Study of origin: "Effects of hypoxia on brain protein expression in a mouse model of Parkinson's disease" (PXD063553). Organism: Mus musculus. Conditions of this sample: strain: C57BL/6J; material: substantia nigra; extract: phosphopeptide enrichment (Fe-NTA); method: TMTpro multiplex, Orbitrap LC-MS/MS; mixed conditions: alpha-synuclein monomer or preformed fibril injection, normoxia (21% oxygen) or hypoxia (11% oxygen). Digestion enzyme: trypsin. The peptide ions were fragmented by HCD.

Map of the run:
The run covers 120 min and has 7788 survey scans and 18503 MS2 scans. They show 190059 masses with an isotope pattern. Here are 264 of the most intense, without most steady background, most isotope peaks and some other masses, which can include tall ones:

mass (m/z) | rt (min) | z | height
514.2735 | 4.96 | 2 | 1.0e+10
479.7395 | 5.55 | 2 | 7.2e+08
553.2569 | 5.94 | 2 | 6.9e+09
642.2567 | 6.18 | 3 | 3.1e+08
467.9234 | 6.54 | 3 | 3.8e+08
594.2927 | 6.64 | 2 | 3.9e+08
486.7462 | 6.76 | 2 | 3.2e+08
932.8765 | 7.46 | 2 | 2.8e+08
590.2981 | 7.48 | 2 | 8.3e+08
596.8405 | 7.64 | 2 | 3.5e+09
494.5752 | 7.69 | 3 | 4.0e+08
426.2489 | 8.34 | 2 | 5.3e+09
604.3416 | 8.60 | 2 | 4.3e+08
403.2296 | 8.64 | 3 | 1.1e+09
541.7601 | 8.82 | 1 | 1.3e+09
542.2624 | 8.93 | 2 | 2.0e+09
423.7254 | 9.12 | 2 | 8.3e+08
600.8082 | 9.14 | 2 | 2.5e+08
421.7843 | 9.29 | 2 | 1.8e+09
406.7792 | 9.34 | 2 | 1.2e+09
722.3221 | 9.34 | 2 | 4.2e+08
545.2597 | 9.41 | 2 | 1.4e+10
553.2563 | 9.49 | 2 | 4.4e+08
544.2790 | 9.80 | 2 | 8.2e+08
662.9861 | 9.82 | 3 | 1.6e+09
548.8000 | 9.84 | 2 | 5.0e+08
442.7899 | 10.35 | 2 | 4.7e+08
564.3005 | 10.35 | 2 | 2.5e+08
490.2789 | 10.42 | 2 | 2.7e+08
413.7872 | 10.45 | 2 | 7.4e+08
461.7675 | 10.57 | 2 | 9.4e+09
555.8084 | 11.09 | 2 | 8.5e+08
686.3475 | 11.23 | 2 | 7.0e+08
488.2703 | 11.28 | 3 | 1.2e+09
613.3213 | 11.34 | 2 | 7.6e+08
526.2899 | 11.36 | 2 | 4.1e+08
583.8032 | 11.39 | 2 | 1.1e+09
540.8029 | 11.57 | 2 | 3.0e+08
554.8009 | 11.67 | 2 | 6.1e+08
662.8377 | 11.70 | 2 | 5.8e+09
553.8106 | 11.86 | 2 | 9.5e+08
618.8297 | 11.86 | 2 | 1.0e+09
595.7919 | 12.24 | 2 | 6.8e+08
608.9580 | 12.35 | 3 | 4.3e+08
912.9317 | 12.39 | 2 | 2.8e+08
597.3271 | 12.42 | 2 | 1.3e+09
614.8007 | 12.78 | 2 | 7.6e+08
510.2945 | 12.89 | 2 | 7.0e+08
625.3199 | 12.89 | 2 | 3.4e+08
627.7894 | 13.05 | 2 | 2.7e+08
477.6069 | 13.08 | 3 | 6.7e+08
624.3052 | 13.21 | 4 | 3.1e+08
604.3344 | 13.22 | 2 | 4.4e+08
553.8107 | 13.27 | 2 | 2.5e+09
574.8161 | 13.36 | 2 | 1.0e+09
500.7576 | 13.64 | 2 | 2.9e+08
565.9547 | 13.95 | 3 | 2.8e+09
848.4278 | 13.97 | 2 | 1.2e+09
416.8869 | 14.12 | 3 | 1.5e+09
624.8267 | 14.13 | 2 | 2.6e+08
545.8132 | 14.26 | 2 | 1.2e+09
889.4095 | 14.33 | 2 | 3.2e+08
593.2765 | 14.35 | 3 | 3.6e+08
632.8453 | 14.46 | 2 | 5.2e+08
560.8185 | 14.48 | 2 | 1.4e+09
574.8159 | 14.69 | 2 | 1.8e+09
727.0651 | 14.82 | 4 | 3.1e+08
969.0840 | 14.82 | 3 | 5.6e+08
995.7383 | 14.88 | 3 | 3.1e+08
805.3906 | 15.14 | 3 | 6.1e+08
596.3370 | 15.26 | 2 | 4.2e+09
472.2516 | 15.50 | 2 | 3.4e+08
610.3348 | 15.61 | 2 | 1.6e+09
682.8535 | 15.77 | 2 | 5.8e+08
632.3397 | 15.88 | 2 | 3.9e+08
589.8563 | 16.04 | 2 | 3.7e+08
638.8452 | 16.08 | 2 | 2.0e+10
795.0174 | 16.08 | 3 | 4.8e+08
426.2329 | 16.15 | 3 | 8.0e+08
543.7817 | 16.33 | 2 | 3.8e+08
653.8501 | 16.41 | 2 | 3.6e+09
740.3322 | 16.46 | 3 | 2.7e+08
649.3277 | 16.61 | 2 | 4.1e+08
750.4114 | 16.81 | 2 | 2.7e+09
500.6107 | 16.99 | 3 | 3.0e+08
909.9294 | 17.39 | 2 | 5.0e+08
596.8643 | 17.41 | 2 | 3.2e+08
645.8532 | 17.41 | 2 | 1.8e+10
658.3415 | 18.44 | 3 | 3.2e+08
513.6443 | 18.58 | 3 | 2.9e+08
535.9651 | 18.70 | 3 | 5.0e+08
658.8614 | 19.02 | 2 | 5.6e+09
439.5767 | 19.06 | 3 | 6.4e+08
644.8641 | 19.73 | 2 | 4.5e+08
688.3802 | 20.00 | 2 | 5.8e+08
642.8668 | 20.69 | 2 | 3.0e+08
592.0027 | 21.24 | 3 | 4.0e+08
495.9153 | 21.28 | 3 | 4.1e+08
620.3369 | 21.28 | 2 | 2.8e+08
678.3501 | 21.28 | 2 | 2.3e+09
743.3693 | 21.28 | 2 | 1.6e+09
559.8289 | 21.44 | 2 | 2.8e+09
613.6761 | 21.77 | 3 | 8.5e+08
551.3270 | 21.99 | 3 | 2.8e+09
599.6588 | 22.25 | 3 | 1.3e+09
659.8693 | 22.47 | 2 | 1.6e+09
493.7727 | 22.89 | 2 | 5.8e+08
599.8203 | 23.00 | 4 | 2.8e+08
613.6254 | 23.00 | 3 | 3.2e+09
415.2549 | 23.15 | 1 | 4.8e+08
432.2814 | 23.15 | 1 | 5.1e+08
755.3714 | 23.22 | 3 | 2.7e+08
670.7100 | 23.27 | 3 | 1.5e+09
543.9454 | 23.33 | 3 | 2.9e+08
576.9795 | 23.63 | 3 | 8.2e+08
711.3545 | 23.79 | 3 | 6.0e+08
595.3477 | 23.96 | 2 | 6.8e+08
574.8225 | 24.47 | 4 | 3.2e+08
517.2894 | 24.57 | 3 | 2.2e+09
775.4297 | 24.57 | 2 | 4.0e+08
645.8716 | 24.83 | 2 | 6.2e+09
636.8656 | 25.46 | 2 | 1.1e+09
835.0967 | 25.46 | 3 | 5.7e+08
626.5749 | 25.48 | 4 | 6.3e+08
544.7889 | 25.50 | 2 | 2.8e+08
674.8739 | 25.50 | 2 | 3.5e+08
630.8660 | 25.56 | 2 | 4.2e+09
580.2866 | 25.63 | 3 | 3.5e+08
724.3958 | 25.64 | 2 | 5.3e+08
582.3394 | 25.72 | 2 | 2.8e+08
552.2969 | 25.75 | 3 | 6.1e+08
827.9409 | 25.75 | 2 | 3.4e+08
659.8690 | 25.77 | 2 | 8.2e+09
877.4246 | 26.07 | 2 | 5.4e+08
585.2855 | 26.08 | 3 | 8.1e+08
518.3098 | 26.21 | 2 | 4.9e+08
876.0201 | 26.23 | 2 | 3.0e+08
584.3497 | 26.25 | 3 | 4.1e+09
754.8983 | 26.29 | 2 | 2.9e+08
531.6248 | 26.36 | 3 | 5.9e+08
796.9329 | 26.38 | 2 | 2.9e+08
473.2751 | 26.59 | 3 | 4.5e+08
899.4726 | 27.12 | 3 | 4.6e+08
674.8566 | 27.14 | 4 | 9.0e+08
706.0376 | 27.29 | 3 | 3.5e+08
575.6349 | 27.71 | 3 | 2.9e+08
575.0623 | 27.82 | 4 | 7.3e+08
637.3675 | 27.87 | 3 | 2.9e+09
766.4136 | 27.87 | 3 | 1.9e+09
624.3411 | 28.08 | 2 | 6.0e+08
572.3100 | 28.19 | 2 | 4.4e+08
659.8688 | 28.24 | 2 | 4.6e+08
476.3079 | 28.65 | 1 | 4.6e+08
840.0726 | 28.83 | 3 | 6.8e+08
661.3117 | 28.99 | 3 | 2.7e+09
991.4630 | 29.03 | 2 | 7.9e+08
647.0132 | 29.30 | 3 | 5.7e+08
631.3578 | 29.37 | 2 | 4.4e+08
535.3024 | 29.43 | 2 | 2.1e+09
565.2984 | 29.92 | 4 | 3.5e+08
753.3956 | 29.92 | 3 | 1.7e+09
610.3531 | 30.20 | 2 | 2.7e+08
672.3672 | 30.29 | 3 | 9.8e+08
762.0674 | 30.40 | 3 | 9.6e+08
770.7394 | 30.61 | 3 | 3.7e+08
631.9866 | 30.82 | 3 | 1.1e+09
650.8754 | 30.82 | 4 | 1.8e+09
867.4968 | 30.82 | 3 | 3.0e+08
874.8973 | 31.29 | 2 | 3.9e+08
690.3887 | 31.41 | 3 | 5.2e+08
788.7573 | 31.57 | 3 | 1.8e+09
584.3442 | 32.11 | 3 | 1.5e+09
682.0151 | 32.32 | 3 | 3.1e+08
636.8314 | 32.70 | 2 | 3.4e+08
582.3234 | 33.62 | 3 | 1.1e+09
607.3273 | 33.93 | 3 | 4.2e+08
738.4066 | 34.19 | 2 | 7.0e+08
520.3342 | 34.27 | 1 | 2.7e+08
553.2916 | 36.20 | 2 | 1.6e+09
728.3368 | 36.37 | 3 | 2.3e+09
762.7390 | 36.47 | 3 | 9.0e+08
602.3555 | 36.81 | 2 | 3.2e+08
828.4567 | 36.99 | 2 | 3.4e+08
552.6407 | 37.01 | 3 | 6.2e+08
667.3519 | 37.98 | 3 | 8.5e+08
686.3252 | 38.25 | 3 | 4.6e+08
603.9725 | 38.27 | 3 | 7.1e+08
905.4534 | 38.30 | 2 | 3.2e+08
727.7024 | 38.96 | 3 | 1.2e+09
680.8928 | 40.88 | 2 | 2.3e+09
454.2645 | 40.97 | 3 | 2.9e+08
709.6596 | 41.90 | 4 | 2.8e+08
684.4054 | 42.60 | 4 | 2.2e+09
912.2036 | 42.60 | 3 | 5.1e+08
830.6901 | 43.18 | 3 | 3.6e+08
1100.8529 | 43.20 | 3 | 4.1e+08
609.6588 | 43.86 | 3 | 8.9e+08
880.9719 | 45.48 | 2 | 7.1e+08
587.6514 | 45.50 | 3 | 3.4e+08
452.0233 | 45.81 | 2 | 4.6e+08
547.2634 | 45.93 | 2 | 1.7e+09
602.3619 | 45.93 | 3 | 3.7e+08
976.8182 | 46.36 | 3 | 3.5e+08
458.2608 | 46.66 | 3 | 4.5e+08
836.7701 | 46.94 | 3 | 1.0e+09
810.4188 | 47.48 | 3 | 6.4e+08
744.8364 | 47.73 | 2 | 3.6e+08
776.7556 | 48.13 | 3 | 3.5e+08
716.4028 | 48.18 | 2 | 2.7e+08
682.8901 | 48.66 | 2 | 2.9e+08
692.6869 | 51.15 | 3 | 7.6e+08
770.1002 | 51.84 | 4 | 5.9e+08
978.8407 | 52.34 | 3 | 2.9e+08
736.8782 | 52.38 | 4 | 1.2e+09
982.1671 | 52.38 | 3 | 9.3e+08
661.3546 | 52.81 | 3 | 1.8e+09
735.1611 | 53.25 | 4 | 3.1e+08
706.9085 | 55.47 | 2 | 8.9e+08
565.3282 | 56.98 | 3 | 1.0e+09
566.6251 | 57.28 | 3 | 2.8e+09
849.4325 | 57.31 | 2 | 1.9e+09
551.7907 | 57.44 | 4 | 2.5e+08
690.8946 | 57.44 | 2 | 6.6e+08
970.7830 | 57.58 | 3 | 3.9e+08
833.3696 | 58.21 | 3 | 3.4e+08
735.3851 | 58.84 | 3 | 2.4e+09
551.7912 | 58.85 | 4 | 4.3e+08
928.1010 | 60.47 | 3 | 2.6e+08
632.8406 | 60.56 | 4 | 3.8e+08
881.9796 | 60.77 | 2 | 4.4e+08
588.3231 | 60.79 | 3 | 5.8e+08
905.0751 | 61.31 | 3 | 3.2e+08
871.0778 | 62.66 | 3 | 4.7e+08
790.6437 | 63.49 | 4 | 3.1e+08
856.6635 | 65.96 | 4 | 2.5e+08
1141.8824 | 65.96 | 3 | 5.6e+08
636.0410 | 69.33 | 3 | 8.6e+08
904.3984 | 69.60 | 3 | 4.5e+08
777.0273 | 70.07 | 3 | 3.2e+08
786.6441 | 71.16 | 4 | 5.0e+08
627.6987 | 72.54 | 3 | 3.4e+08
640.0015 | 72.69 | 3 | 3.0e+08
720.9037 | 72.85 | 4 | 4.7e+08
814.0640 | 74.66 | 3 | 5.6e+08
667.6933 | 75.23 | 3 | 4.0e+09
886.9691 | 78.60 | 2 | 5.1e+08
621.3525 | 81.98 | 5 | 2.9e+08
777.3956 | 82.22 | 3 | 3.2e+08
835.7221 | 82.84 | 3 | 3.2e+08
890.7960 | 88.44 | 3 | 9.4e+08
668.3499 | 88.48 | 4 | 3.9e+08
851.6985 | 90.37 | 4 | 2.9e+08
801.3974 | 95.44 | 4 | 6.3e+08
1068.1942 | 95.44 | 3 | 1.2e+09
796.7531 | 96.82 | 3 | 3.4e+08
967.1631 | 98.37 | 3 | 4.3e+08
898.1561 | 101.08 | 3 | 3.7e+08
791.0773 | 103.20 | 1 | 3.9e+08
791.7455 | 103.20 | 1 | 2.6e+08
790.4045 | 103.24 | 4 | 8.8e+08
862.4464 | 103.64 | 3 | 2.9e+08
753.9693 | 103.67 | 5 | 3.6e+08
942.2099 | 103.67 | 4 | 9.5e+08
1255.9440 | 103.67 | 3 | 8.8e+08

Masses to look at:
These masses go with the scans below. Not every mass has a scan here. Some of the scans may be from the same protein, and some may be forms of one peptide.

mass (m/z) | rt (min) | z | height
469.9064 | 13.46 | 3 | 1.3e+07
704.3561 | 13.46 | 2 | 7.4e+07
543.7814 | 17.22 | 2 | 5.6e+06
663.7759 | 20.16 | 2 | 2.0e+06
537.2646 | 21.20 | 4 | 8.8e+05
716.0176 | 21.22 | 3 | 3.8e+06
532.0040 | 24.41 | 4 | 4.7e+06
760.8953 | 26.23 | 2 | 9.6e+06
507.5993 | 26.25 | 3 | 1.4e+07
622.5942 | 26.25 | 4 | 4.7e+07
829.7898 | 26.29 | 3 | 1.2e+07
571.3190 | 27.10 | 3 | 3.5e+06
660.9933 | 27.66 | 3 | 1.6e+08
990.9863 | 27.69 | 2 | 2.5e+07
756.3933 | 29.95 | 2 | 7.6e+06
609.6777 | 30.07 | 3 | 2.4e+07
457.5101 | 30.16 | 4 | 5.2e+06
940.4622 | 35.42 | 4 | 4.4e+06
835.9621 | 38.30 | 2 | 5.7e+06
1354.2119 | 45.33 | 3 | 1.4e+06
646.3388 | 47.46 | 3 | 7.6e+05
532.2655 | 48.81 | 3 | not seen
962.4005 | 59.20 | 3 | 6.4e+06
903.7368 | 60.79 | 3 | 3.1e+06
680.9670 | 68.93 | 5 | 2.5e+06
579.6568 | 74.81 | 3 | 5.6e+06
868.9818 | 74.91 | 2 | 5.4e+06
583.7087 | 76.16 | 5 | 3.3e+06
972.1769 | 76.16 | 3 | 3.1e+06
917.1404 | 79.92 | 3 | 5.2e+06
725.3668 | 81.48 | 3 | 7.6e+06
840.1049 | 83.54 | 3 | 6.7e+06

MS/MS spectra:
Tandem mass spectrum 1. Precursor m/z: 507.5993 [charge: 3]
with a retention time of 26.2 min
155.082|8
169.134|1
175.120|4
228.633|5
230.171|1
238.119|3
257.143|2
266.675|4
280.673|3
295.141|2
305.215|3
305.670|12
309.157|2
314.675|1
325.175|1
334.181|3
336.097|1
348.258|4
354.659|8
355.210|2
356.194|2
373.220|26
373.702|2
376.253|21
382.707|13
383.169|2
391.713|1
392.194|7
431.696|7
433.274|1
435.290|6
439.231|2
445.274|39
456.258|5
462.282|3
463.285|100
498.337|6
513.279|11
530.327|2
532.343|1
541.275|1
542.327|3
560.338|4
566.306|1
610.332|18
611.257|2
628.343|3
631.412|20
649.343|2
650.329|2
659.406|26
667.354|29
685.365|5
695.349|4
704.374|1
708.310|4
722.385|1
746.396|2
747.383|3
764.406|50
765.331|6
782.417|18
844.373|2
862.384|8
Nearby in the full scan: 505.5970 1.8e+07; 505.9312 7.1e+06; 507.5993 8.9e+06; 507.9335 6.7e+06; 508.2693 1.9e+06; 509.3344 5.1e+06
Fragment matches:
mz,ion
175.12,y1
373.22,y3
611.26,y5
708.31,y6
354.66,y6++
765.33,y7
383.17,y7++
862.38,y8
431.70,y8++
376.25,b1
463.29,b2
560.34,b3
659.41,b4
355.21,y3-H2O
356.19,y3-NH3
456.26,y4-H3PO4
228.63,y4-H3PO4++
513.28,y5-H3PO4
257.14,y5-H3PO4++
610.33,y6-H3PO4
305.67,y6-H3PO4++
667.35,y7-H3PO4
334.18,y7-H3PO4++
764.41,y8-H3PO4
844.37,y8-H2O
382.71,y8-H3PO4++
445.27,b2-H2O
542.33,b3-H2O
348.26,a1
435.29,a2
532.34,a3
631.41,a4
155.08,int(PG)
309.16,int(PGPG)
336.10,int(PGT(ph))
305.22,cleaved tag
Possible identities:
1. (tmtpro)-ASPVPGPGT(ph)PTR	near certain
Protein: TBC1 domain family member 10B (Tbc1d10b, Q8BHL3)

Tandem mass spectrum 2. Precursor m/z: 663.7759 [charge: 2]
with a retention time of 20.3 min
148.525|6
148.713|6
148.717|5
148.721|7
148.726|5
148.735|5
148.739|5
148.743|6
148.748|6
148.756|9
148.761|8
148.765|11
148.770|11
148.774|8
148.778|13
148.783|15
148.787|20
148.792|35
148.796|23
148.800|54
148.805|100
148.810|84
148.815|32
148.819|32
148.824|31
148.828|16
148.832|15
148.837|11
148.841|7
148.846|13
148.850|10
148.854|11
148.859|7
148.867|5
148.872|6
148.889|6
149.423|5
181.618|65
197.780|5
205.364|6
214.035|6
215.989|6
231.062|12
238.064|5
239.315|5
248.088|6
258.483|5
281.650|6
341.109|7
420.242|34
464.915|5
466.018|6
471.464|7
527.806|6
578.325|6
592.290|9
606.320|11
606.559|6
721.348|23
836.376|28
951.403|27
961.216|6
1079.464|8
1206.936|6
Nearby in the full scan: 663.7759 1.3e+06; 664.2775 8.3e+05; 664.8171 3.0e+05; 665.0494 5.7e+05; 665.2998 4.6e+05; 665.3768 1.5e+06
Fragment matches:
mz,ion
248.09,y2
420.24,b1
606.32,b2
721.35,b3
836.38,b4
951.40,b5
1079.46,b6
231.06,y2-NH3
578.33,a2
Possible identities:
1. (tmtpro)-DWDDDQND	near certain
Protein: T-complex protein 1 subunit theta (Cct8, P42932)

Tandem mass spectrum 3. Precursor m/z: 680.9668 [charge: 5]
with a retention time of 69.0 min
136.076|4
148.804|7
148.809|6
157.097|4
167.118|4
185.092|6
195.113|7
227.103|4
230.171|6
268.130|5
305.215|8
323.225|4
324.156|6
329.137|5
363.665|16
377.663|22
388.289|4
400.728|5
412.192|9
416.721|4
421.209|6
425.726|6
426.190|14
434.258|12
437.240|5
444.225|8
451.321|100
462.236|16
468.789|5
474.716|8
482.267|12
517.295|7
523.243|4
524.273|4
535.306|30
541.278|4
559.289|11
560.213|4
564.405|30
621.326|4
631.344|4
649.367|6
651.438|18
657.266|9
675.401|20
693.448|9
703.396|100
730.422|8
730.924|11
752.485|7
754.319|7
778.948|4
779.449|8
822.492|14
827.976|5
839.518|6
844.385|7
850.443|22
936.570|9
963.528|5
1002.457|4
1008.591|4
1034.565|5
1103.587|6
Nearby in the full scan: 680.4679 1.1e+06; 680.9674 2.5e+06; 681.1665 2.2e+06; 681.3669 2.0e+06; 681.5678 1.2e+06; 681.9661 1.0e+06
Fragment matches:
mz,ion
451.32,y1
564.41,y2
651.44,y3
752.49,y4
839.52,y5
936.57,y6
468.79,y6++
730.42,y11++
778.95,y12++
434.26,b1
535.31,b2
703.40,b4
822.49,y5-NH3
517.30,b2-H2O
675.40,a4
157.10,int(PS-CO)
167.12,int(PP-CO)
185.09,int(PS)
195.11,int(PP)
227.10,int(PE)
324.16,int(PPE)
421.21,int(PPPE)
437.24,int(PPEI)
524.27,int(PPEIS)
560.21,int(PPPST(ph))
621.33,int(PPPEIS)
631.34,int(PPPPEI)
657.27,int(PPPST(ph)P)
305.22,cleaved tag
730.92,y11++ M+1
779.45,y12++ M+1
Possible identities:
1. (tmtpro)-ETPAPPPST(ph)PPPPPPPPPEISPSTSLK(tmtpro)	likely
2. (tmtpro)-ETPAPPPS(ph)TPPPPPPPPPEISPSTSLK(tmtpro)	long shot
The doubt is over which residue is modified.
Protein: KN motif and ankyrin repeat domain-containing protein 4 (Kank4, Q6P9J5)

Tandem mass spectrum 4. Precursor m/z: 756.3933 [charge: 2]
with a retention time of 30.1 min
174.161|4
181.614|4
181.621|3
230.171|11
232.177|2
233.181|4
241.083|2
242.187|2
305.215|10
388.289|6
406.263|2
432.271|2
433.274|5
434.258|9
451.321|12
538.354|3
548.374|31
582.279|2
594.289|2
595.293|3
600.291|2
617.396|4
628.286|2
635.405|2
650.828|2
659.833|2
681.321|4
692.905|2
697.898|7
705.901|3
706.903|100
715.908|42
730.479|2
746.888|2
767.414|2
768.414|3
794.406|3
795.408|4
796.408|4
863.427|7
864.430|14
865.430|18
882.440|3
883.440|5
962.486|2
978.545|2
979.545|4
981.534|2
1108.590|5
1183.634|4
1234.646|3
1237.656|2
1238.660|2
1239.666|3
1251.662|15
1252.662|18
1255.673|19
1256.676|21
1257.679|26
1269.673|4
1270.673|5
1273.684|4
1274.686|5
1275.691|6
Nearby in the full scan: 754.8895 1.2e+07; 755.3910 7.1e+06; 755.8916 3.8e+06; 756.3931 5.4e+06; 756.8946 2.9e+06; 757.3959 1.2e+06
Fragment matches:
mz,ion
451.32,y1
538.35,y2
433.27,b1
981.53,y6-H3PO4
305.22,cleaved tag
Possible identities:
1. (tmtpro)-QWS(ph)TSSK(tmtpro)	toss-up
2. (tmtpro)-QWST(ph)SSK(tmtpro)	long shot
3. (tmtpro)-QWSTS(ph)SK(tmtpro)	long shot
The doubt is over which residue is modified.
Protein: Membrane-associated phosphatidylinositol transfer protein 2 (Pitpnm2, Q6ZPQ6)

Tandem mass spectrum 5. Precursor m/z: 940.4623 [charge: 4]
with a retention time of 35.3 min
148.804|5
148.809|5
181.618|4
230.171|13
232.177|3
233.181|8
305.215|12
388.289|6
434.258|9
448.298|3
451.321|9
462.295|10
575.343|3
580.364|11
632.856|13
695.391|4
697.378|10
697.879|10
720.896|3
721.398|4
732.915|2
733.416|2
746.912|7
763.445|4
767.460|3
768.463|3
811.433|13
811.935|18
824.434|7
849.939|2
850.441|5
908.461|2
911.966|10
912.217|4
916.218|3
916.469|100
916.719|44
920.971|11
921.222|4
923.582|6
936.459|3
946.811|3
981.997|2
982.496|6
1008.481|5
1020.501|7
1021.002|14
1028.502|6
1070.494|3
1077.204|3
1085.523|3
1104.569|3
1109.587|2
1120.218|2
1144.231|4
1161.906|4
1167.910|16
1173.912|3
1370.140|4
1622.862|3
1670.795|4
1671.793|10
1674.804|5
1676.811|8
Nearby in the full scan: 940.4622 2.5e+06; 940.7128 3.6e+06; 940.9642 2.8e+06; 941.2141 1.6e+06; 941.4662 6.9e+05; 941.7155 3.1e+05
Fragment matches:
mz,ion
451.32,y1
580.36,y2
695.39,y3
824.43,y4
434.26,b1
923.58,b3
462.30,b3++
575.34,b5++
632.86,b6++
697.38,b7++
746.91,b8++
811.43,b9++
982.00,b12++
1008.48,y6-H3PO4
720.90,y7-H3PO4++
849.94,y9-H3PO4++
1020.50,y12-H3PO4++
305.22,cleaved tag
697.88,b7++ M+1
721.40,y7-H3PO4++ M+1
811.94,b9++ M+1
1021.00,y12-H3PO4++ M+1
Possible identities:
1. (tmtpro)-EGK(tmtpro)PEDEVEPEDEEK(tmtpro)S(ph)DEDEK(tmtpro)	near certain
Protein: Transcription elongation factor A protein-like 3 (Tceal3, Q8R0A5)

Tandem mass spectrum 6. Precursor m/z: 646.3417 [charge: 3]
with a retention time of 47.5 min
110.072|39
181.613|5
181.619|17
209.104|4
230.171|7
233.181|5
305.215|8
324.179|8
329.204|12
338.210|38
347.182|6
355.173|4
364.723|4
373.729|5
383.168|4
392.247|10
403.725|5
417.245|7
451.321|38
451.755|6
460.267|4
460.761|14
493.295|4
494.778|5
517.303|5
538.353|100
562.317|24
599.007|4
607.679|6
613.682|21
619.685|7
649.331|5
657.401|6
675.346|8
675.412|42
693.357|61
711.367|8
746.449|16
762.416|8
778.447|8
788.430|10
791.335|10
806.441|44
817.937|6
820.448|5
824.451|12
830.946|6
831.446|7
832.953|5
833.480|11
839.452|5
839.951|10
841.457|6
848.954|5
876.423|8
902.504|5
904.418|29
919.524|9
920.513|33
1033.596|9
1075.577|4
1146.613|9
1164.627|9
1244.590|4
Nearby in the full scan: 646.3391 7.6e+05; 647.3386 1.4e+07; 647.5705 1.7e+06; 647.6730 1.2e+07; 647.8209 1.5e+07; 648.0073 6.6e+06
Fragment matches:
mz,ion
451.32,y1
538.35,y2
675.41,y3
338.21,y3++
746.45,y4
373.73,y4++
833.48,y5
417.25,y5++
920.51,y6
460.76,y6++
1033.60,y7
517.30,y7++
392.25,b1
493.30,b2
791.34,b4
904.42,b5
657.40,y3-H2O
329.20,y3-H2O++
364.72,y4-H2O++
902.50,y6-H2O
451.76,y6-H2O++
562.32,b3-H3PO4
693.36,b4-H3PO4
806.44,b5-H3PO4
919.52,b6-H3PO4
1164.63,b9-H3PO4
1244.59,b9-H2O
876.42,a5
613.68,precursor-H3PO4+++
209.10,int(AH)
383.17,int(SSAH)
110.07,Imm-H
305.22,cleaved tag
Possible identities:
1. (tmtpro)-STS(ph)MLISSAHSK(tmtpro)	very likely
Protein: DmX-like protein 1 (Dmxl1, Q6PNC0)

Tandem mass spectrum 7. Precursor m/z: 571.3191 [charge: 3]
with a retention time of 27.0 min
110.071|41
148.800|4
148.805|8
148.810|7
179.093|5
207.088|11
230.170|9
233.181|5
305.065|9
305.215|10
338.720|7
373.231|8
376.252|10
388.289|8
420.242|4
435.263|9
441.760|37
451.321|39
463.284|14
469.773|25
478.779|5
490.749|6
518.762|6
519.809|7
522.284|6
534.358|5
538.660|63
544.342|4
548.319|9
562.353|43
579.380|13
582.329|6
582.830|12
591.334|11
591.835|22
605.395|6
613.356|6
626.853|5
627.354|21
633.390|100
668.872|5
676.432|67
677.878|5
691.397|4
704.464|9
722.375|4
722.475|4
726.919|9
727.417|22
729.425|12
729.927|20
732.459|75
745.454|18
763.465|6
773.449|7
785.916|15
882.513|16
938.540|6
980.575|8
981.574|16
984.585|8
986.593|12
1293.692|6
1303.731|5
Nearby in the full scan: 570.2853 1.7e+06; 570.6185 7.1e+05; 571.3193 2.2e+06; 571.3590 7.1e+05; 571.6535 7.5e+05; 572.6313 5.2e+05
Fragment matches:
mz,ion
451.32,y1
579.38,y2
676.43,y3
338.72,y3++
490.75,y5++
376.25,b1
463.28,b2
562.35,b3
633.39,b4
732.46,b5
435.26,b6++
518.76,b7++
745.45,y4-H3PO4
373.23,y4-H3PO4++
882.51,y5-H3PO4
441.76,y5-H3PO4++
981.57,y6-H3PO4
544.34,b3-H2O
938.54,b7-H3PO4
469.77,b7-H3PO4++
582.33,b9-H3PO4++
534.36,a3
605.40,a4
704.46,a5
538.66,precursor-H3PO4+++
305.07,int(HS(ph))
110.07,Imm-H
305.22,cleaved tag
Possible identities:
1. (tmtpro)-ASVAVHS(ph)PQK(tmtpro)	near certain
Protein: A-kinase anchor protein 10, mitochondrial (Akap10, O88845)

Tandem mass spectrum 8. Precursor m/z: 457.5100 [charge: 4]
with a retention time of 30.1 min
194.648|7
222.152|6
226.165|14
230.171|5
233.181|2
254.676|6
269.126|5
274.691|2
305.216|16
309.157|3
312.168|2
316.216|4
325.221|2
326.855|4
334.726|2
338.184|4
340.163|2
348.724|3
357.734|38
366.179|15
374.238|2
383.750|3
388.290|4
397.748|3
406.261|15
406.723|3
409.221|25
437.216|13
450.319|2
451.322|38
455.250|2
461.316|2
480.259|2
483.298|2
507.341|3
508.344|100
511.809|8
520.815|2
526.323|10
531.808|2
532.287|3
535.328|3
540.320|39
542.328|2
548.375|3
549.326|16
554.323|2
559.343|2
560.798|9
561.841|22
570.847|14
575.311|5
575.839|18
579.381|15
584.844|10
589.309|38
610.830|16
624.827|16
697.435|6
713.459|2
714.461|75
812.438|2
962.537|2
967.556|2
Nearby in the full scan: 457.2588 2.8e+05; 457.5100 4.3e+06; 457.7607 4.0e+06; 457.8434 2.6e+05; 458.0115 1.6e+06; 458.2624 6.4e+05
Fragment matches:
mz,ion
451.32,y1
226.17,y1++
508.34,y2
254.68,y2++
579.38,y3
461.32,b1
316.22,b3++
812.44,b4
406.72,b4++
455.25,b5++
532.29,b7++
560.80,b8++
589.31,b9++
624.83,b10++
714.46,b4-H3PO4
357.73,b4-H3PO4++
406.26,b5-H3PO4++
483.30,b7-H3PO4++
511.81,b8-H3PO4++
540.32,b9-H3PO4++
575.84,b10-H3PO4++
269.13,int(PGGG)
309.16,int(PPGG)
340.16,int(PGGGA)
366.18,int(PPGGG)
437.22,int(PPGGGA)
305.22,cleaved tag
Possible identities:
1. (tmtpro)-RLGT(ph)PPGGGAAGK(tmtpro)	near certain
Protein: Potassium/sodium hyperpolarization-activated cyclic nucleotide-gated channel 1 (Hcn1, O88704)

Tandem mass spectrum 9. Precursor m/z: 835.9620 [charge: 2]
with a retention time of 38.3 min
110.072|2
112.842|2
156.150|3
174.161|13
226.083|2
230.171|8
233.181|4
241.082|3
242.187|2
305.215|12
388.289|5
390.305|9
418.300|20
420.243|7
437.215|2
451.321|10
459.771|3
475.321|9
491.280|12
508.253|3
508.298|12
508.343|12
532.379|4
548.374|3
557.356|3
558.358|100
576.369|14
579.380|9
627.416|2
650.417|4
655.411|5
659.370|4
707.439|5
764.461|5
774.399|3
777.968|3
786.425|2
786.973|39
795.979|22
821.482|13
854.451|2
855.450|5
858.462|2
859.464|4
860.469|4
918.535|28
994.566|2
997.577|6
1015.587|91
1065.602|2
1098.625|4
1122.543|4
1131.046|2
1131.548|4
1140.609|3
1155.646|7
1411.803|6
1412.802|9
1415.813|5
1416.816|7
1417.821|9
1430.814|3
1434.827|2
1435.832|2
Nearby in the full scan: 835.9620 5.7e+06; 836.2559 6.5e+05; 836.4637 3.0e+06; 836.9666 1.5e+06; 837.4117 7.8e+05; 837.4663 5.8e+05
Relative to scan 8, the neutral mass is about 156.10 Da lighter. The peaks in common include scan 8's y1, y2 and y3.
Fragment matches:
mz,ion
451.32,y1
508.34,y2
579.38,y3
650.42,y4
707.44,y5
764.46,y6
821.48,y7
918.54,y8
459.77,y8++
1015.59,y9
508.30,y9++
418.30,b1
475.32,b2
1098.63,y10-H3PO4
1155.65,y11-H3PO4
558.36,b3-H3PO4
655.41,b4-H3PO4
994.57,b9-H3PO4
1065.60,b10-H3PO4
390.31,a1
786.97,precursor-H3PO4++
437.22,int(PPGGGA)
305.22,cleaved tag
Possible identities:
1. (tmtpro)-LGT(ph)PPGGGAAGK(tmtpro)	near certain
Protein: Potassium/sodium hyperpolarization-activated cyclic nucleotide-gated channel 1 (Hcn1, O88704)

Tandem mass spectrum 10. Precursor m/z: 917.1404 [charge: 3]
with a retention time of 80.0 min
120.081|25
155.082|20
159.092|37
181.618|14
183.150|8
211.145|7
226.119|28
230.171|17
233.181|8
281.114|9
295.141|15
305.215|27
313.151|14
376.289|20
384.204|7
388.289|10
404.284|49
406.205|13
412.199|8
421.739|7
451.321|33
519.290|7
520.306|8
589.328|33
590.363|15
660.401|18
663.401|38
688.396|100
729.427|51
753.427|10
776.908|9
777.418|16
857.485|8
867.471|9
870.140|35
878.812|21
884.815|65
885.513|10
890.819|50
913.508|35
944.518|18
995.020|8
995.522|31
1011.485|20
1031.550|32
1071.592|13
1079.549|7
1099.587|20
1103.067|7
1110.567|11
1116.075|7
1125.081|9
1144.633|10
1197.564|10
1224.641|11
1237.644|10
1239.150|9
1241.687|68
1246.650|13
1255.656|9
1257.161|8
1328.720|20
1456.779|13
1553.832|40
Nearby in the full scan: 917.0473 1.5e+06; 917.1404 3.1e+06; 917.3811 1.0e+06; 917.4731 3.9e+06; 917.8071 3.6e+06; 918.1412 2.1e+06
Fragment matches:
mz,ion
451.32,y1
663.40,y3
404.28,b1
590.36,b2
753.43,b3
867.47,b4
1031.55,y15-H3PO4++
995.02,b14-H3PO4++
376.29,a1
159.09,Imm-W
305.22,cleaved tag
Possible identities:
1. (tmtpro)-VWYNVENWRPAVTS(ph)PDK(tmtpro)	likely
2. (tmtpro)-VWYNVENWRPAVT(ph)SPDK(tmtpro)	long shot
The doubt is over which residue is modified.
Protein: DmX-like protein 1 (Dmxl1, Q6PNC0)

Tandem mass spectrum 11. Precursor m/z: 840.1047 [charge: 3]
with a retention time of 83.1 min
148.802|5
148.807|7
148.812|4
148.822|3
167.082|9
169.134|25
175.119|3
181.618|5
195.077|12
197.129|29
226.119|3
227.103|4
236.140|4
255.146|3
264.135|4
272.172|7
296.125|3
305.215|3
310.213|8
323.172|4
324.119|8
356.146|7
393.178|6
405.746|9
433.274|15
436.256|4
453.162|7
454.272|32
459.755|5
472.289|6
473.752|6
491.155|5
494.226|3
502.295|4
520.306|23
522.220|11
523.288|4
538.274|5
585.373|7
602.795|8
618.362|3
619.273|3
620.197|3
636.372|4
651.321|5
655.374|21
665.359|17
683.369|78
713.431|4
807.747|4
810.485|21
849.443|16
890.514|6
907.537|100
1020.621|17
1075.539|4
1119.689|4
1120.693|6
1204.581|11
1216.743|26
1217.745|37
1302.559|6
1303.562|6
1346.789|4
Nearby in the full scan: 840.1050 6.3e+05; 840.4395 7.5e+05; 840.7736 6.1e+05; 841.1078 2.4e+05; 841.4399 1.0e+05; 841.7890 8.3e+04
Fragment matches:
mz,ion
175.12,y1
272.17,y2
472.29,y4
585.37,y5
713.43,y6
810.49,y7
405.75,y7++
907.54,y8
454.27,y8++
1020.62,y9
1119.69,y10
1216.74,y11
433.27,b1
520.31,b2
683.37,b3
1302.56,b8
255.15,y2-NH3
890.51,y8-NH3
502.30,b2-H2O
665.36,b3-H2O
849.44,b5-H3PO4
1075.54,b7-H3PO4
1204.58,b8-H3PO4
655.37,a3
169.13,int(PV-CO)
197.13,int(PV)
226.12,int(PQ)
227.10,int(PE)
310.21,int(PVL)
323.17,int(PPQ)
356.15,int(PEE)
436.26,int(LPPQ)
491.16,int(PS(ph)PE)
523.29,int(PPQLS)
620.20,int(PS(ph)PEE)
636.37,int(PPQLSL)
305.22,cleaved tag
1217.75,y11 M+1
1303.56,b8 M+1
Possible identities:
1. (tmtpro)-QSYPS(ph)PEEPVLPPQLSLPR	near certain
Protein: KN motif and ankyrin repeat domain-containing protein 4 (Kank4, Q6P9J5)

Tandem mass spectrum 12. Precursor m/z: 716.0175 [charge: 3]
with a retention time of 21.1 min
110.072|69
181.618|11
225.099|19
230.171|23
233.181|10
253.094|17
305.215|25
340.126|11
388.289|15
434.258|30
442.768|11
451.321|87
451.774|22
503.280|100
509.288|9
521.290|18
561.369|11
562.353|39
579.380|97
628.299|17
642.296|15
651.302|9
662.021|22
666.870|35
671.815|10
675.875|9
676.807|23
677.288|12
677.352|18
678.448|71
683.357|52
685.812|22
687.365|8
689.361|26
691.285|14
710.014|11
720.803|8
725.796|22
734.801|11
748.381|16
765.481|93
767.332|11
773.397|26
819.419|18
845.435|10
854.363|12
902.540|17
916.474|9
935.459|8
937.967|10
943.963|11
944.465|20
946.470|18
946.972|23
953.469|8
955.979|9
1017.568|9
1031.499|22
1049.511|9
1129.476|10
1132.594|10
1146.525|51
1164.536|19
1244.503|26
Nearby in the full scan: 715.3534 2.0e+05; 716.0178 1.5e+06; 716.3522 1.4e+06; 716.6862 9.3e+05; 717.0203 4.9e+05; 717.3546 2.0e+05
Fragment matches:
mz,ion
451.32,y1
579.38,y2
678.45,y3
765.48,y4
902.54,y5
451.77,y5++
1017.57,y6
509.29,y6++
1132.59,y7
773.40,y12++
434.26,b1
1129.48,b8
1244.50,b9
691.29,b10++
734.80,b11++
561.37,y2-H2O
562.35,y2-NH3
442.77,y5-H2O++
503.28,b2-H3PO4
687.37,b4-H3PO4
767.33,b4-H2O
854.36,b5-H2O
845.44,b6-H3PO4
916.47,b7-H3PO4
1031.50,b8-H3PO4
1146.53,b9-H3PO4
642.30,b10-H3PO4++
685.81,b11-H3PO4++
725.80,b11-H2O++
683.36,precursor-H3PO4+++
710.01,precursor-H2O+++
225.10,int(HS)
253.09,int(DH)
340.13,int(DHS)
110.07,Imm-H
305.22,cleaved tag
Possible identities:
1. (tmtpro)-ES(ph)PSSAADDHSVQK(tmtpro)	very likely
2. (tmtpro)-ESPS(ph)SAADDHSVQK(tmtpro)	long shot
The doubt is over which residue is modified.
Protein: Bridge-like lipid transfer protein family member 1 (Bltp1, A2AAE1)

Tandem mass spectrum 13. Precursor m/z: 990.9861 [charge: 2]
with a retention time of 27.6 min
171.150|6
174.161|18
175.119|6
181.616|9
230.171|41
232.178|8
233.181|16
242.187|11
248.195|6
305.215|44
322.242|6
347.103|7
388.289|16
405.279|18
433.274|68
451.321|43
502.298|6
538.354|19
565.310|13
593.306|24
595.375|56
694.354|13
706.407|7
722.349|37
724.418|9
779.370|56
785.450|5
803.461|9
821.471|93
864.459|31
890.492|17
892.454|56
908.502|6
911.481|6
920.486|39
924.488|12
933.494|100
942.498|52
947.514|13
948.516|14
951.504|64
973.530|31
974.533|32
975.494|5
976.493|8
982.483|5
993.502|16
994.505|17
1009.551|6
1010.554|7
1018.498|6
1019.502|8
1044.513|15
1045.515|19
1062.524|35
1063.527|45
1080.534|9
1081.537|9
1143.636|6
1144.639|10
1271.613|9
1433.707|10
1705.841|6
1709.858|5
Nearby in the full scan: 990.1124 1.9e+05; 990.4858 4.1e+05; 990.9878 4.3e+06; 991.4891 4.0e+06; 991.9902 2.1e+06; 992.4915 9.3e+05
Fragment matches:
mz,ion
451.32,y1
538.35,y2
595.38,y3
724.42,y4
821.47,y5
433.27,b1
593.31,b2
722.35,b3
779.37,b4
892.45,b5
993.50,b6
706.41,y4-H2O
803.46,y5-H2O
890.49,y6-H3PO4
975.49,b6-H2O
1062.52,b7-H3PO4
405.28,a1
565.31,a2
694.35,a3
864.46,a5
347.10,int(C(cam)EG)
305.22,cleaved tag
994.51,b6 M+1
1063.53,b7-H3PO4 M+1
Possible identities:
1. (tmtpro)-QC(cam)EGITS(ph)PEGSK(tmtpro)	near certain
Protein: Protein phosphatase methylesterase 1 (Ppme1, Q8BVQ5)

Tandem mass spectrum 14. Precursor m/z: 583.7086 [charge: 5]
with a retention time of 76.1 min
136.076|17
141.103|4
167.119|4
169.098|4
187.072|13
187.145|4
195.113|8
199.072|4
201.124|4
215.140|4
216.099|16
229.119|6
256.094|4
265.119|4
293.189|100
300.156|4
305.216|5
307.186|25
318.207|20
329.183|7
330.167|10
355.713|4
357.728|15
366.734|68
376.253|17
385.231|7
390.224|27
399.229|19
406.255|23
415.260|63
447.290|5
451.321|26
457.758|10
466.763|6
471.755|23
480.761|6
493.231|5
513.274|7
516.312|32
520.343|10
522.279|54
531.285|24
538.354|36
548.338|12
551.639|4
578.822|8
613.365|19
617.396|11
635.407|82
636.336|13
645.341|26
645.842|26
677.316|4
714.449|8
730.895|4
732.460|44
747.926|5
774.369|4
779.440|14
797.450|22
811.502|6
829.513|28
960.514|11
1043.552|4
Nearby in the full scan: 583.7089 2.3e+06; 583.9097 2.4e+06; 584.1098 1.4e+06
Fragment matches:
mz,ion
451.32,y1
538.35,y2
635.41,y3
318.21,y3++
732.46,y4
366.73,y4++
829.51,y5
415.26,y5++
376.25,b1
447.29,b2
520.34,y2-H2O
617.40,y3-H2O
714.45,y4-H2O
357.73,y4-H2O++
811.50,y5-H2O
406.26,y5-H2O++
516.31,b3-H3PO4
613.37,b4-H3PO4
797.45,b6-H3PO4
960.51,b7-H3PO4
141.10,int(AP-CO)
167.12,int(PP-CO)
169.10,int(AP)
187.07,int(GE)
187.15,int(TL-CO)
195.11,int(PP)
201.12,int(LD-CO)
215.14,int(TL)
216.10,int(SQ)
229.12,int(LD)
265.12,int(YT)
300.16,int(LGE)
329.18,int(SQL)
330.17,int(TLD)
493.23,int(YTLD)
677.32,int(PSYTLD)
136.08,Imm-Y
305.22,cleaved tag
Possible identities:
1. (tmtpro)-AAS(ph)PPSYTLDLGESQLAPPPSK(tmtpro)	near certain
Protein: Striatin-interacting proteins 2 (Strip2, Q8C9H6)

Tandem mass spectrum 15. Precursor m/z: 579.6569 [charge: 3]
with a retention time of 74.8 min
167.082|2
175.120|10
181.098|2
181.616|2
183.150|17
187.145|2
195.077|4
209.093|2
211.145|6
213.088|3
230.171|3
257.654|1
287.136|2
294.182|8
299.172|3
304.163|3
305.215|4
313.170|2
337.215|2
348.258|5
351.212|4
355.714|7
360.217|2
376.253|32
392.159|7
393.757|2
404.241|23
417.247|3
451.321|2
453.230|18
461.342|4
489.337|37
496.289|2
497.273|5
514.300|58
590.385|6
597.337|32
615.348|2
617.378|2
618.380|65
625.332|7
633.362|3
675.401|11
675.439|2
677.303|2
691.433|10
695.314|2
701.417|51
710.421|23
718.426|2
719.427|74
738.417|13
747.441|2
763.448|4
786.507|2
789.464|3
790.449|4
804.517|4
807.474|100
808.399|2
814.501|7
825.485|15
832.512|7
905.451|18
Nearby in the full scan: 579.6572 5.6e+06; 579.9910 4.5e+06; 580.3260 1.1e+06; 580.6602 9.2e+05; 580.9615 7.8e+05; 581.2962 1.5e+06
Fragment matches:
mz,ion
175.12,y1
304.16,y2
417.25,y3
514.30,y4
257.65,y4++
695.31,y5
808.40,y6
905.45,y7
453.23,y7++
376.25,b1
489.34,b2
618.38,b3
719.43,b4
832.51,b5
287.14,y2-NH3
496.29,y4-H2O
497.27,y4-NH3
597.34,y5-H3PO4
677.30,y5-H2O
299.17,y5-H3PO4++
710.42,y6-H3PO4
355.71,y6-H3PO4++
807.47,y7-H3PO4
404.24,y7-H3PO4++
701.42,b4-H2O
814.50,b5-H2O
348.26,a1
461.34,a2
590.39,a3
691.43,a4
804.52,a5
183.15,int(IP-CO)
211.15,int(IP)
392.16,int(PIT(ph))
305.22,cleaved tag
Possible identities:
1. (tmtpro)-ALETIPIT(ph)PIER	near certain
Protein: Bridge-like lipid transfer protein family member 1 (Bltp1, A2AAE1)

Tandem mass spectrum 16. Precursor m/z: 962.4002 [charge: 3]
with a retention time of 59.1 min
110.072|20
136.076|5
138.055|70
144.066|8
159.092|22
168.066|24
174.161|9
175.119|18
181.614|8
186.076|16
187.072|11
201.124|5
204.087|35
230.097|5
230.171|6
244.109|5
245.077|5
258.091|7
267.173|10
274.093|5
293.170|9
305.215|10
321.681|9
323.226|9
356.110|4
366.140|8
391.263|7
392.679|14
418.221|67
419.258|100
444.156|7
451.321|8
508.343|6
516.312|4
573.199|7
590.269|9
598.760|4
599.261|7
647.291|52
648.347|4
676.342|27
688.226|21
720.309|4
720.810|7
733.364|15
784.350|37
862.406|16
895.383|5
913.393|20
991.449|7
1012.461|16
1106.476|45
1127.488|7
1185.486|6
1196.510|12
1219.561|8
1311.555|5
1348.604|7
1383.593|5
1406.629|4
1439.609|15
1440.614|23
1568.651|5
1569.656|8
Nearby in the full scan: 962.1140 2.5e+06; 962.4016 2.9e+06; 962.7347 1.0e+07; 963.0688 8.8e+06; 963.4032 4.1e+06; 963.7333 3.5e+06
Fragment matches:
mz,ion
175.12,y1
418.22,y3
590.27,y5
647.29,y6
784.35,y7
392.68,y7++
913.39,y8
1012.46,y9
1127.49,y10
419.26,b1
516.31,b2
676.34,b3
733.36,b4
862.41,b5
991.45,b6
1106.48,b7
1219.56,b8
1348.60,b9
895.38,y8-H2O
1196.51,y11-H3PO4
598.76,y11-H3PO4++
1439.61,y13-H3PO4
720.31,y13-H3PO4++
1568.65,y14-H3PO4
391.26,a1
648.35,a3
187.07,int(GE)
230.10,int(PC(cam)-CO)
244.11,int(GW)
245.08,int(ED)
258.09,int(PC(cam))
444.16,int(PC(cam)GE)
573.20,int(PC(cam)GEE)
688.23,int(PC(cam)GEED)
110.07,Imm-H
159.09,Imm-W
305.22,cleaved tag
720.81,y13-H3PO4++ M+1
1440.61,y13-H3PO4 M+1
1569.66,y14-H3PO4 M+1
Possible identities:
1. (tmtpro)-NPC(cam)GEEDLEGWS(ph)DVEHGGDGWR	near certain
Protein: F-box only protein 2 (Fbxo2, Q80UW2)

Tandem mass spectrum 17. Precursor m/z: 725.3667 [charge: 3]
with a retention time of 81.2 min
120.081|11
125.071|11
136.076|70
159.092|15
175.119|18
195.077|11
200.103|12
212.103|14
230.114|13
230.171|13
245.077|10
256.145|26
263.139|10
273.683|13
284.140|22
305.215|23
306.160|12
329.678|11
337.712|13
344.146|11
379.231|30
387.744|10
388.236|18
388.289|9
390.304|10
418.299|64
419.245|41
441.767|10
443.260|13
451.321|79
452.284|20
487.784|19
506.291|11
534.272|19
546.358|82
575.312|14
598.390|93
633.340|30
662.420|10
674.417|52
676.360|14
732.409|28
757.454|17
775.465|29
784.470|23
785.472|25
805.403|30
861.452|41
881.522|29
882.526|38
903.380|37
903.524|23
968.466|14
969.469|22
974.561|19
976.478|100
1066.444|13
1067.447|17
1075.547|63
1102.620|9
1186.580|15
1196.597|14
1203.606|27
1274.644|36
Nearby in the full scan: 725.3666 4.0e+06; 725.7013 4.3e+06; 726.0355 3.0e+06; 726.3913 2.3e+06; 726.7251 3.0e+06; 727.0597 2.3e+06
Fragment matches:
mz,ion
451.32,y1
598.39,y2
784.47,y3
881.52,y4
506.29,b2
903.38,b5
1066.44,b6
575.31,b3-H3PO4
676.36,b4-H3PO4
805.40,b5-H3PO4
968.47,b6-H3PO4
120.08,Imm-F
136.08,Imm-Y
159.09,Imm-W
305.22,cleaved tag
Possible identities:
1. (tmtpro)-SNS(ph)TEYLNPWFK(tmtpro)	very likely
2. (tmtpro)-SNST(ph)EYLNPWFK(tmtpro)	long shot
The doubt is over which residue is modified.
Protein: Isoform 8 of Disintegrin and metalloproteinase domain-containing protein 22 (Adam22, Q9R1V6-10) (or a close relative)

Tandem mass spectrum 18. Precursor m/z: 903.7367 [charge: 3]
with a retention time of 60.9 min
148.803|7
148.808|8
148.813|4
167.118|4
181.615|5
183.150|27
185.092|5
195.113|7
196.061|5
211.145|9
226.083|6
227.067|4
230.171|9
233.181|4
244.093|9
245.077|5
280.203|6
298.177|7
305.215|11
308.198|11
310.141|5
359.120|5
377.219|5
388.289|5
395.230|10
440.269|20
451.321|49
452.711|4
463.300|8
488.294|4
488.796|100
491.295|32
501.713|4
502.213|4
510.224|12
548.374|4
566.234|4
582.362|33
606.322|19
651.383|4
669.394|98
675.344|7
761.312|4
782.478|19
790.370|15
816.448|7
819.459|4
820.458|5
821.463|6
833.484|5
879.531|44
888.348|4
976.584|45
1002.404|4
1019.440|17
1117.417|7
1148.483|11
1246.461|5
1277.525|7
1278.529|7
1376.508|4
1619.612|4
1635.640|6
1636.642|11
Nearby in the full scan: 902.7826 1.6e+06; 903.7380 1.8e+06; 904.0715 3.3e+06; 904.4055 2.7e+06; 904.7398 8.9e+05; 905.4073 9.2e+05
Fragment matches:
mz,ion
451.32,y1
582.36,y2
669.39,y3
782.48,y4
879.53,y5
440.27,y5++
976.58,y6
488.80,y6++
491.30,b1
606.32,b2
888.35,b4
1117.42,b6
1246.46,b7
651.38,y3-H2O
675.34,b3-H3PO4
790.37,b4-H3PO4
1019.44,b6-H3PO4
1148.48,b7-H3PO4
1277.53,b8-H3PO4
1635.64,b11-H3PO4
463.30,a1
167.12,int(PP-CO)
183.15,int(PI-CO)
195.11,int(PP)
211.15,int(PI)
226.08,int(EN-H2O)
227.07,int(DE-H2O)
244.09,int(EN)
245.08,int(DE)
298.18,int(PIS)
308.20,int(PPI)
310.14,int(DPP)
359.12,int(NDE)
395.23,int(PPIS)
305.22,cleaved tag
1278.53,b8-H3PO4 M+1
Possible identities:
1. (tmtpro)-WDS(ph)DNDEENEDPPISMK(tmtpro)	near certain
Protein: DmX-like protein 1 (Dmxl1, Q6PNC0)

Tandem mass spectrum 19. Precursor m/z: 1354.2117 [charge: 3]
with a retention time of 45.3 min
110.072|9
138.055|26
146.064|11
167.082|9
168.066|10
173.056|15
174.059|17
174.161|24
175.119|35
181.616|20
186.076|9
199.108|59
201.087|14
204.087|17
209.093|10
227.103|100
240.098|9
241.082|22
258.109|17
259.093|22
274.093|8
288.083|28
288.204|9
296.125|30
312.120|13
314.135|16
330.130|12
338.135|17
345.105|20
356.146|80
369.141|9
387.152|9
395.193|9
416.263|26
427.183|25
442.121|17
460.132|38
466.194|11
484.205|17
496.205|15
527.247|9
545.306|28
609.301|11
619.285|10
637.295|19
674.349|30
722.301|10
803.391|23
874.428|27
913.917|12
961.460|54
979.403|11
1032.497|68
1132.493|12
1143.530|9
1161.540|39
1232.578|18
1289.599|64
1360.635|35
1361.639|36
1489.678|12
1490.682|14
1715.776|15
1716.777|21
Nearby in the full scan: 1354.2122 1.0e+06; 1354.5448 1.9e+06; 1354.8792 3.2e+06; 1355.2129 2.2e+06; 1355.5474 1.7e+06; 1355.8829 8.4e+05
Fragment matches:
mz,ion
175.12,y1
288.20,y2
416.26,y3
545.31,y4
674.35,y5
803.39,y6
874.43,y7
961.46,y8
1032.50,y9
1161.54,y10
1232.58,y11
1289.60,y12
1360.64,y13
1489.68,y14
1715.78,y16
174.06,b1
1143.53,y10-H2O
146.06,a1
240.10,int(EAG-H2O)
258.11,int(EAG)
288.08,int(DGD)
296.13,int(PES-H2O)
312.12,int(EEA-H2O)
314.14,int(PES)
330.13,int(EEA)
338.14,int(PEE-H2O)
345.11,int(DGDG)
356.15,int(PEE)
369.14,int(EEQ-H2O)
387.15,int(EEQ)
427.18,int(PEEA)
484.21,int(PEEQ)
637.30,int(PESVSH)
110.07,Imm-H
1361.64,y13 M+1
1490.68,y14 M+1
1716.78,y16 M+1
Possible identities:
1. (ac)-MDGDGDPESVSHPEEAS(ph)PEEQPEEAGAEASAEEEQLR	toss-up
2. (ac)-MDGDGDPES(ph)VSHPEEASPEEQPEEAGAEASAEEEQLR	long shot
3. (ac)-MDGDGDPESVS(ph)HPEEASPEEQPEEAGAEASAEEEQLR	long shot
The doubt is over which residue is modified.
Protein: F-box only protein 2 (Fbxo2, Q80UW2)

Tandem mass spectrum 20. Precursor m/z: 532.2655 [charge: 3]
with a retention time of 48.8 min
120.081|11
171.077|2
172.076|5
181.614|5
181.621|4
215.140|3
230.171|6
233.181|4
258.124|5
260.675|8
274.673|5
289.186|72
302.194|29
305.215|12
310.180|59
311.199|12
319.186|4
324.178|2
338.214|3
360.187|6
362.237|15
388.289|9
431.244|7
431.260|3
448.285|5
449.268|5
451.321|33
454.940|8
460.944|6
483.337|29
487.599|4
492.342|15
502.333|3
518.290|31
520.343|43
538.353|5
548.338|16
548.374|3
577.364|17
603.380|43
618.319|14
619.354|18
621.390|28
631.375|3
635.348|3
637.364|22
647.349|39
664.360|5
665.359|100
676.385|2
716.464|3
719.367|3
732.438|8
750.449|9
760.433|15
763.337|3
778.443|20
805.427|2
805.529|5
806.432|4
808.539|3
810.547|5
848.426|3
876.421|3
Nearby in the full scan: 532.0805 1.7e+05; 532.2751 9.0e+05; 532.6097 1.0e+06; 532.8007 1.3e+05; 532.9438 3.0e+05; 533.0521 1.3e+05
Fragment matches:
mz,ion
451.32,y1
618.32,y2
719.37,y3
360.19,y3++
362.24,b1
449.27,b2
763.34,b4
876.42,b5
520.34,y2-H3PO4
260.68,y2-H3PO4++
621.39,y3-H3PO4
311.20,y3-H3PO4++
431.26,b2-H2O
518.29,b3-H3PO4
665.36,b4-H3PO4
778.44,b5-H3PO4
848.43,a5
120.08,Imm-F
305.22,cleaved tag
Possible identities:
1. (tmtpro)-GSS(ph)FLTS(ph)K(tmtpro)	near certain
Protein: DmX-like protein 1 (Dmxl1, Q6PNC0)

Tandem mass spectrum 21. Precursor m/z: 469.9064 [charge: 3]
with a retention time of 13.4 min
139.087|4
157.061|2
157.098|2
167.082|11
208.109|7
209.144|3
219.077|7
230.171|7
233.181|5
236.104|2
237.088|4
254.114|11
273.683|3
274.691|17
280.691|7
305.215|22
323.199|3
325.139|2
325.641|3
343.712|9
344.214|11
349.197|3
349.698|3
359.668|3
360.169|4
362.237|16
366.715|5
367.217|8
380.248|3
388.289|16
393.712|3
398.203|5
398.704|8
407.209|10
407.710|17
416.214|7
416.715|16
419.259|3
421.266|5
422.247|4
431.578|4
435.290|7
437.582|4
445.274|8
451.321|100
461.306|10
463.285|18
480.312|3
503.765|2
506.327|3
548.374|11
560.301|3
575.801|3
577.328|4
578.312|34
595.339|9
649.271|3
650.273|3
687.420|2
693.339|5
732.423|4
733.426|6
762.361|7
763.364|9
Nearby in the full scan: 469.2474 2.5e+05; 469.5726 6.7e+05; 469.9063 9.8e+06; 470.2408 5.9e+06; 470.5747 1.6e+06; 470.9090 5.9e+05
Fragment matches:
mz,ion
451.32,y1
548.37,y2
274.69,y2++
362.24,b1
463.29,b2
578.31,b3
693.34,b4
732.42,y4-H3PO4
366.72,y4-H3PO4++
445.27,b2-H2O
560.30,b3-H2O
762.36,b5-H3PO4
435.29,a2
305.22,cleaved tag
Possible identities:
1. (tmtpro)-GTDDS(ph)PK(tmtpro)	near certain
Protein: Transcription elongation factor A protein-like 3 (Tceal3, Q8R0A5) (or a close relative)

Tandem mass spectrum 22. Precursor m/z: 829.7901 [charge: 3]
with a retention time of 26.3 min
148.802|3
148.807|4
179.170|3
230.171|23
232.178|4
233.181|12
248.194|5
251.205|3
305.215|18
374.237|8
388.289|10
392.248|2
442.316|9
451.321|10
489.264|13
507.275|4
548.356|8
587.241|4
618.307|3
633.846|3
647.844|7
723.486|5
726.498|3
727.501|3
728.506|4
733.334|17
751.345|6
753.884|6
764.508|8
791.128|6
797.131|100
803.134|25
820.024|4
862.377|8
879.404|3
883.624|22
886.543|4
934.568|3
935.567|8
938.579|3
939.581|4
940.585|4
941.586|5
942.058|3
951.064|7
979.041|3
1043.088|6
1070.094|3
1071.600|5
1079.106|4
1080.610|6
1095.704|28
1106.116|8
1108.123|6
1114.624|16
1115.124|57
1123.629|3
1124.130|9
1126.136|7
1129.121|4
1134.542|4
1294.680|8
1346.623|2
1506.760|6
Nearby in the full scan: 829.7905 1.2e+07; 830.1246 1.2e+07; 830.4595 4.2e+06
Fragment matches:
mz,ion
451.32,y1
883.62,y2
442.32,y2++
1095.70,y4
548.36,y4++
764.51,y5++
886.54,y7++
951.06,y8++
587.24,b2
820.02,y6-H2O++
942.06,y8-H2O++
489.26,b2-H3PO4
618.31,b3-H3PO4
733.33,b4-H3PO4
862.38,b5-H3PO4
1294.68,b6-H3PO4
647.84,b6-H3PO4++
1506.76,b8-H3PO4
753.88,b8-H3PO4++
797.13,precursor-H3PO4+++
305.22,cleaved tag
Possible identities:
1. (tmtpro)-S(ph)DEDEK(tmtpro)PDK(tmtpro)K(tmtpro)	near certain
Protein: Transcription elongation factor A protein-like 3 (Tceal3, Q8R0A5)

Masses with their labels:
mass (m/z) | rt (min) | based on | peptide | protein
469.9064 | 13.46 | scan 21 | (tmtpro)-GTDDS(ph)PK(tmtpro) | Tceal3 (or a close relative)
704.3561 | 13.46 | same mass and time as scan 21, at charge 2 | (tmtpro)-GTDDS(ph)PK(tmtpro) | Tceal3 (or a close relative)
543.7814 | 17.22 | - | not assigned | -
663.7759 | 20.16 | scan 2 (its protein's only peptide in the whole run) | (tmtpro)-DWDDDQND | Cct8 (rests on one peptide)
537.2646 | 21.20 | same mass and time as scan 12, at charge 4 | (tmtpro)-ES(ph)PSSAADDHSVQK(tmtpro) (site uncertain) | Bltp1
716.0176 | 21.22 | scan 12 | (tmtpro)-ES(ph)PSSAADDHSVQK(tmtpro) (site uncertain) | Bltp1
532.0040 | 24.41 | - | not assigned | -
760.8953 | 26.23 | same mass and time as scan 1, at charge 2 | (tmtpro)-ASPVPGPGT(ph)PTR | Tbc1d10b
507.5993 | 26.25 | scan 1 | (tmtpro)-ASPVPGPGT(ph)PTR | Tbc1d10b
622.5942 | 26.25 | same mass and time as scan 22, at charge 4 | (tmtpro)-S(ph)DEDEK(tmtpro)PDK(tmtpro)K(tmtpro) | Tceal3
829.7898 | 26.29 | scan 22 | (tmtpro)-S(ph)DEDEK(tmtpro)PDK(tmtpro)K(tmtpro) | Tceal3
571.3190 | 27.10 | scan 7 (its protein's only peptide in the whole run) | (tmtpro)-ASVAVHS(ph)PQK(tmtpro) | Akap10 (rests on one peptide)
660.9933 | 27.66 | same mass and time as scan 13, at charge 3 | (tmtpro)-QC(cam)EGITS(ph)PEGSK(tmtpro) | Ppme1
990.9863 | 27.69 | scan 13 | (tmtpro)-QC(cam)EGITS(ph)PEGSK(tmtpro) | Ppme1
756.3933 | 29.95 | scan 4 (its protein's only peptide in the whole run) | (tmtpro)-QWS(ph)TSSK(tmtpro) (site uncertain) | Pitpnm2 (rests on one peptide)
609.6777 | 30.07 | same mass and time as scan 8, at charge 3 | (tmtpro)-RLGT(ph)PPGGGAAGK(tmtpro) | Hcn1
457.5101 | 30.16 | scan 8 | (tmtpro)-RLGT(ph)PPGGGAAGK(tmtpro) | Hcn1
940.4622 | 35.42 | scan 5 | (tmtpro)-EGK(tmtpro)PEDEVEPEDEEK(tmtpro)S(ph)DEDEK(tmtpro) | Tceal3
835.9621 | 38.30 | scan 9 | (tmtpro)-LGT(ph)PPGGGAAGK(tmtpro) | Hcn1
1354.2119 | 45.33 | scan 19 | (ac)-MDGDGDPESVSHPEEAS(ph)PEEQPEEAGAEASAEEEQLR (site uncertain) | Fbxo2
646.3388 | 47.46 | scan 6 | (tmtpro)-STS(ph)MLISSAHSK(tmtpro) | Dmxl1
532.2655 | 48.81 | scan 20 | (tmtpro)-GSS(ph)FLTS(ph)K(tmtpro) | Dmxl1
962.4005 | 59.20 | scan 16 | (tmtpro)-NPC(cam)GEEDLEGWS(ph)DVEHGGDGWR | Fbxo2
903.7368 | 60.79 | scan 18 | (tmtpro)-WDS(ph)DNDEENEDPPISMK(tmtpro) | Dmxl1
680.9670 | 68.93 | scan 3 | (tmtpro)-ETPAPPPST(ph)PPPPPPPPPEISPSTSLK(tmtpro) (site uncertain) | Kank4
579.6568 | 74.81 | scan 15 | (tmtpro)-ALETIPIT(ph)PIER | Bltp1
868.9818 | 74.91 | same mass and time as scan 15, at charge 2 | (tmtpro)-ALETIPIT(ph)PIER | Bltp1
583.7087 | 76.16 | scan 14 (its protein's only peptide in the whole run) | (tmtpro)-AAS(ph)PPSYTLDLGESQLAPPPSK(tmtpro) | Strip2 (rests on one peptide)
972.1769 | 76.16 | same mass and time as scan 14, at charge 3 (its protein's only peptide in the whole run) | (tmtpro)-AAS(ph)PPSYTLDLGESQLAPPPSK(tmtpro) | Strip2 (rests on one peptide)
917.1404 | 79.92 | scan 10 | (tmtpro)-VWYNVENWRPAVTS(ph)PDK(tmtpro) (site uncertain) | Dmxl1
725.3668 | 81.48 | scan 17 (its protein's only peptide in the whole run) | (tmtpro)-SNS(ph)TEYLNPWFK(tmtpro) (site uncertain) | Adam22 (or a close relative) (rests on one peptide)
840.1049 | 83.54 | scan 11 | (tmtpro)-QSYPS(ph)PEEPVLPPQLSLPR | Kank4

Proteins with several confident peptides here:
- Scans 3 and 11: 2 peptides of KN motif and ankyrin repeat domain-containing protein 4 (Kank4, Q6P9J5). These scans cover residues 466-484 and 631-657 of its 1016 residues.
- Scans 5, 21 and 22: 3 peptides of Transcription elongation factor A protein-like 3 (Tceal3, Q8R0A5). These scans cover residues 15-39 and 116-122 of its 200 residues. 1 of the peptides could also come from a close relative.
- Scans 6, 10, 18 and 20: 4 peptides of DmX-like protein 1 (Dmxl1, Q6PNC0). These scans cover residues 193-209, 570-581, 1894-1901 and 1963-1979 of its 3013 residues.
- Scans 8 and 9: 2 peptides of Potassium/sodium hyperpolarization-activated cyclic nucleotide-gated channel 1 (Hcn1, O88704). These scans cover residues 36-48 of its 910 residues.
- Scans 12 and 15: 2 peptides of Bridge-like lipid transfer protein family member 1 (Bltp1, A2AAE1). These scans cover residues 1251-1264 and 3989-4000 of its 5005 residues.
- Scans 16 and 19: 2 peptides of F-box only protein 2 (Fbxo2, Q80UW2). These scans cover residues 1-37 and 130-151 of its 297 residues.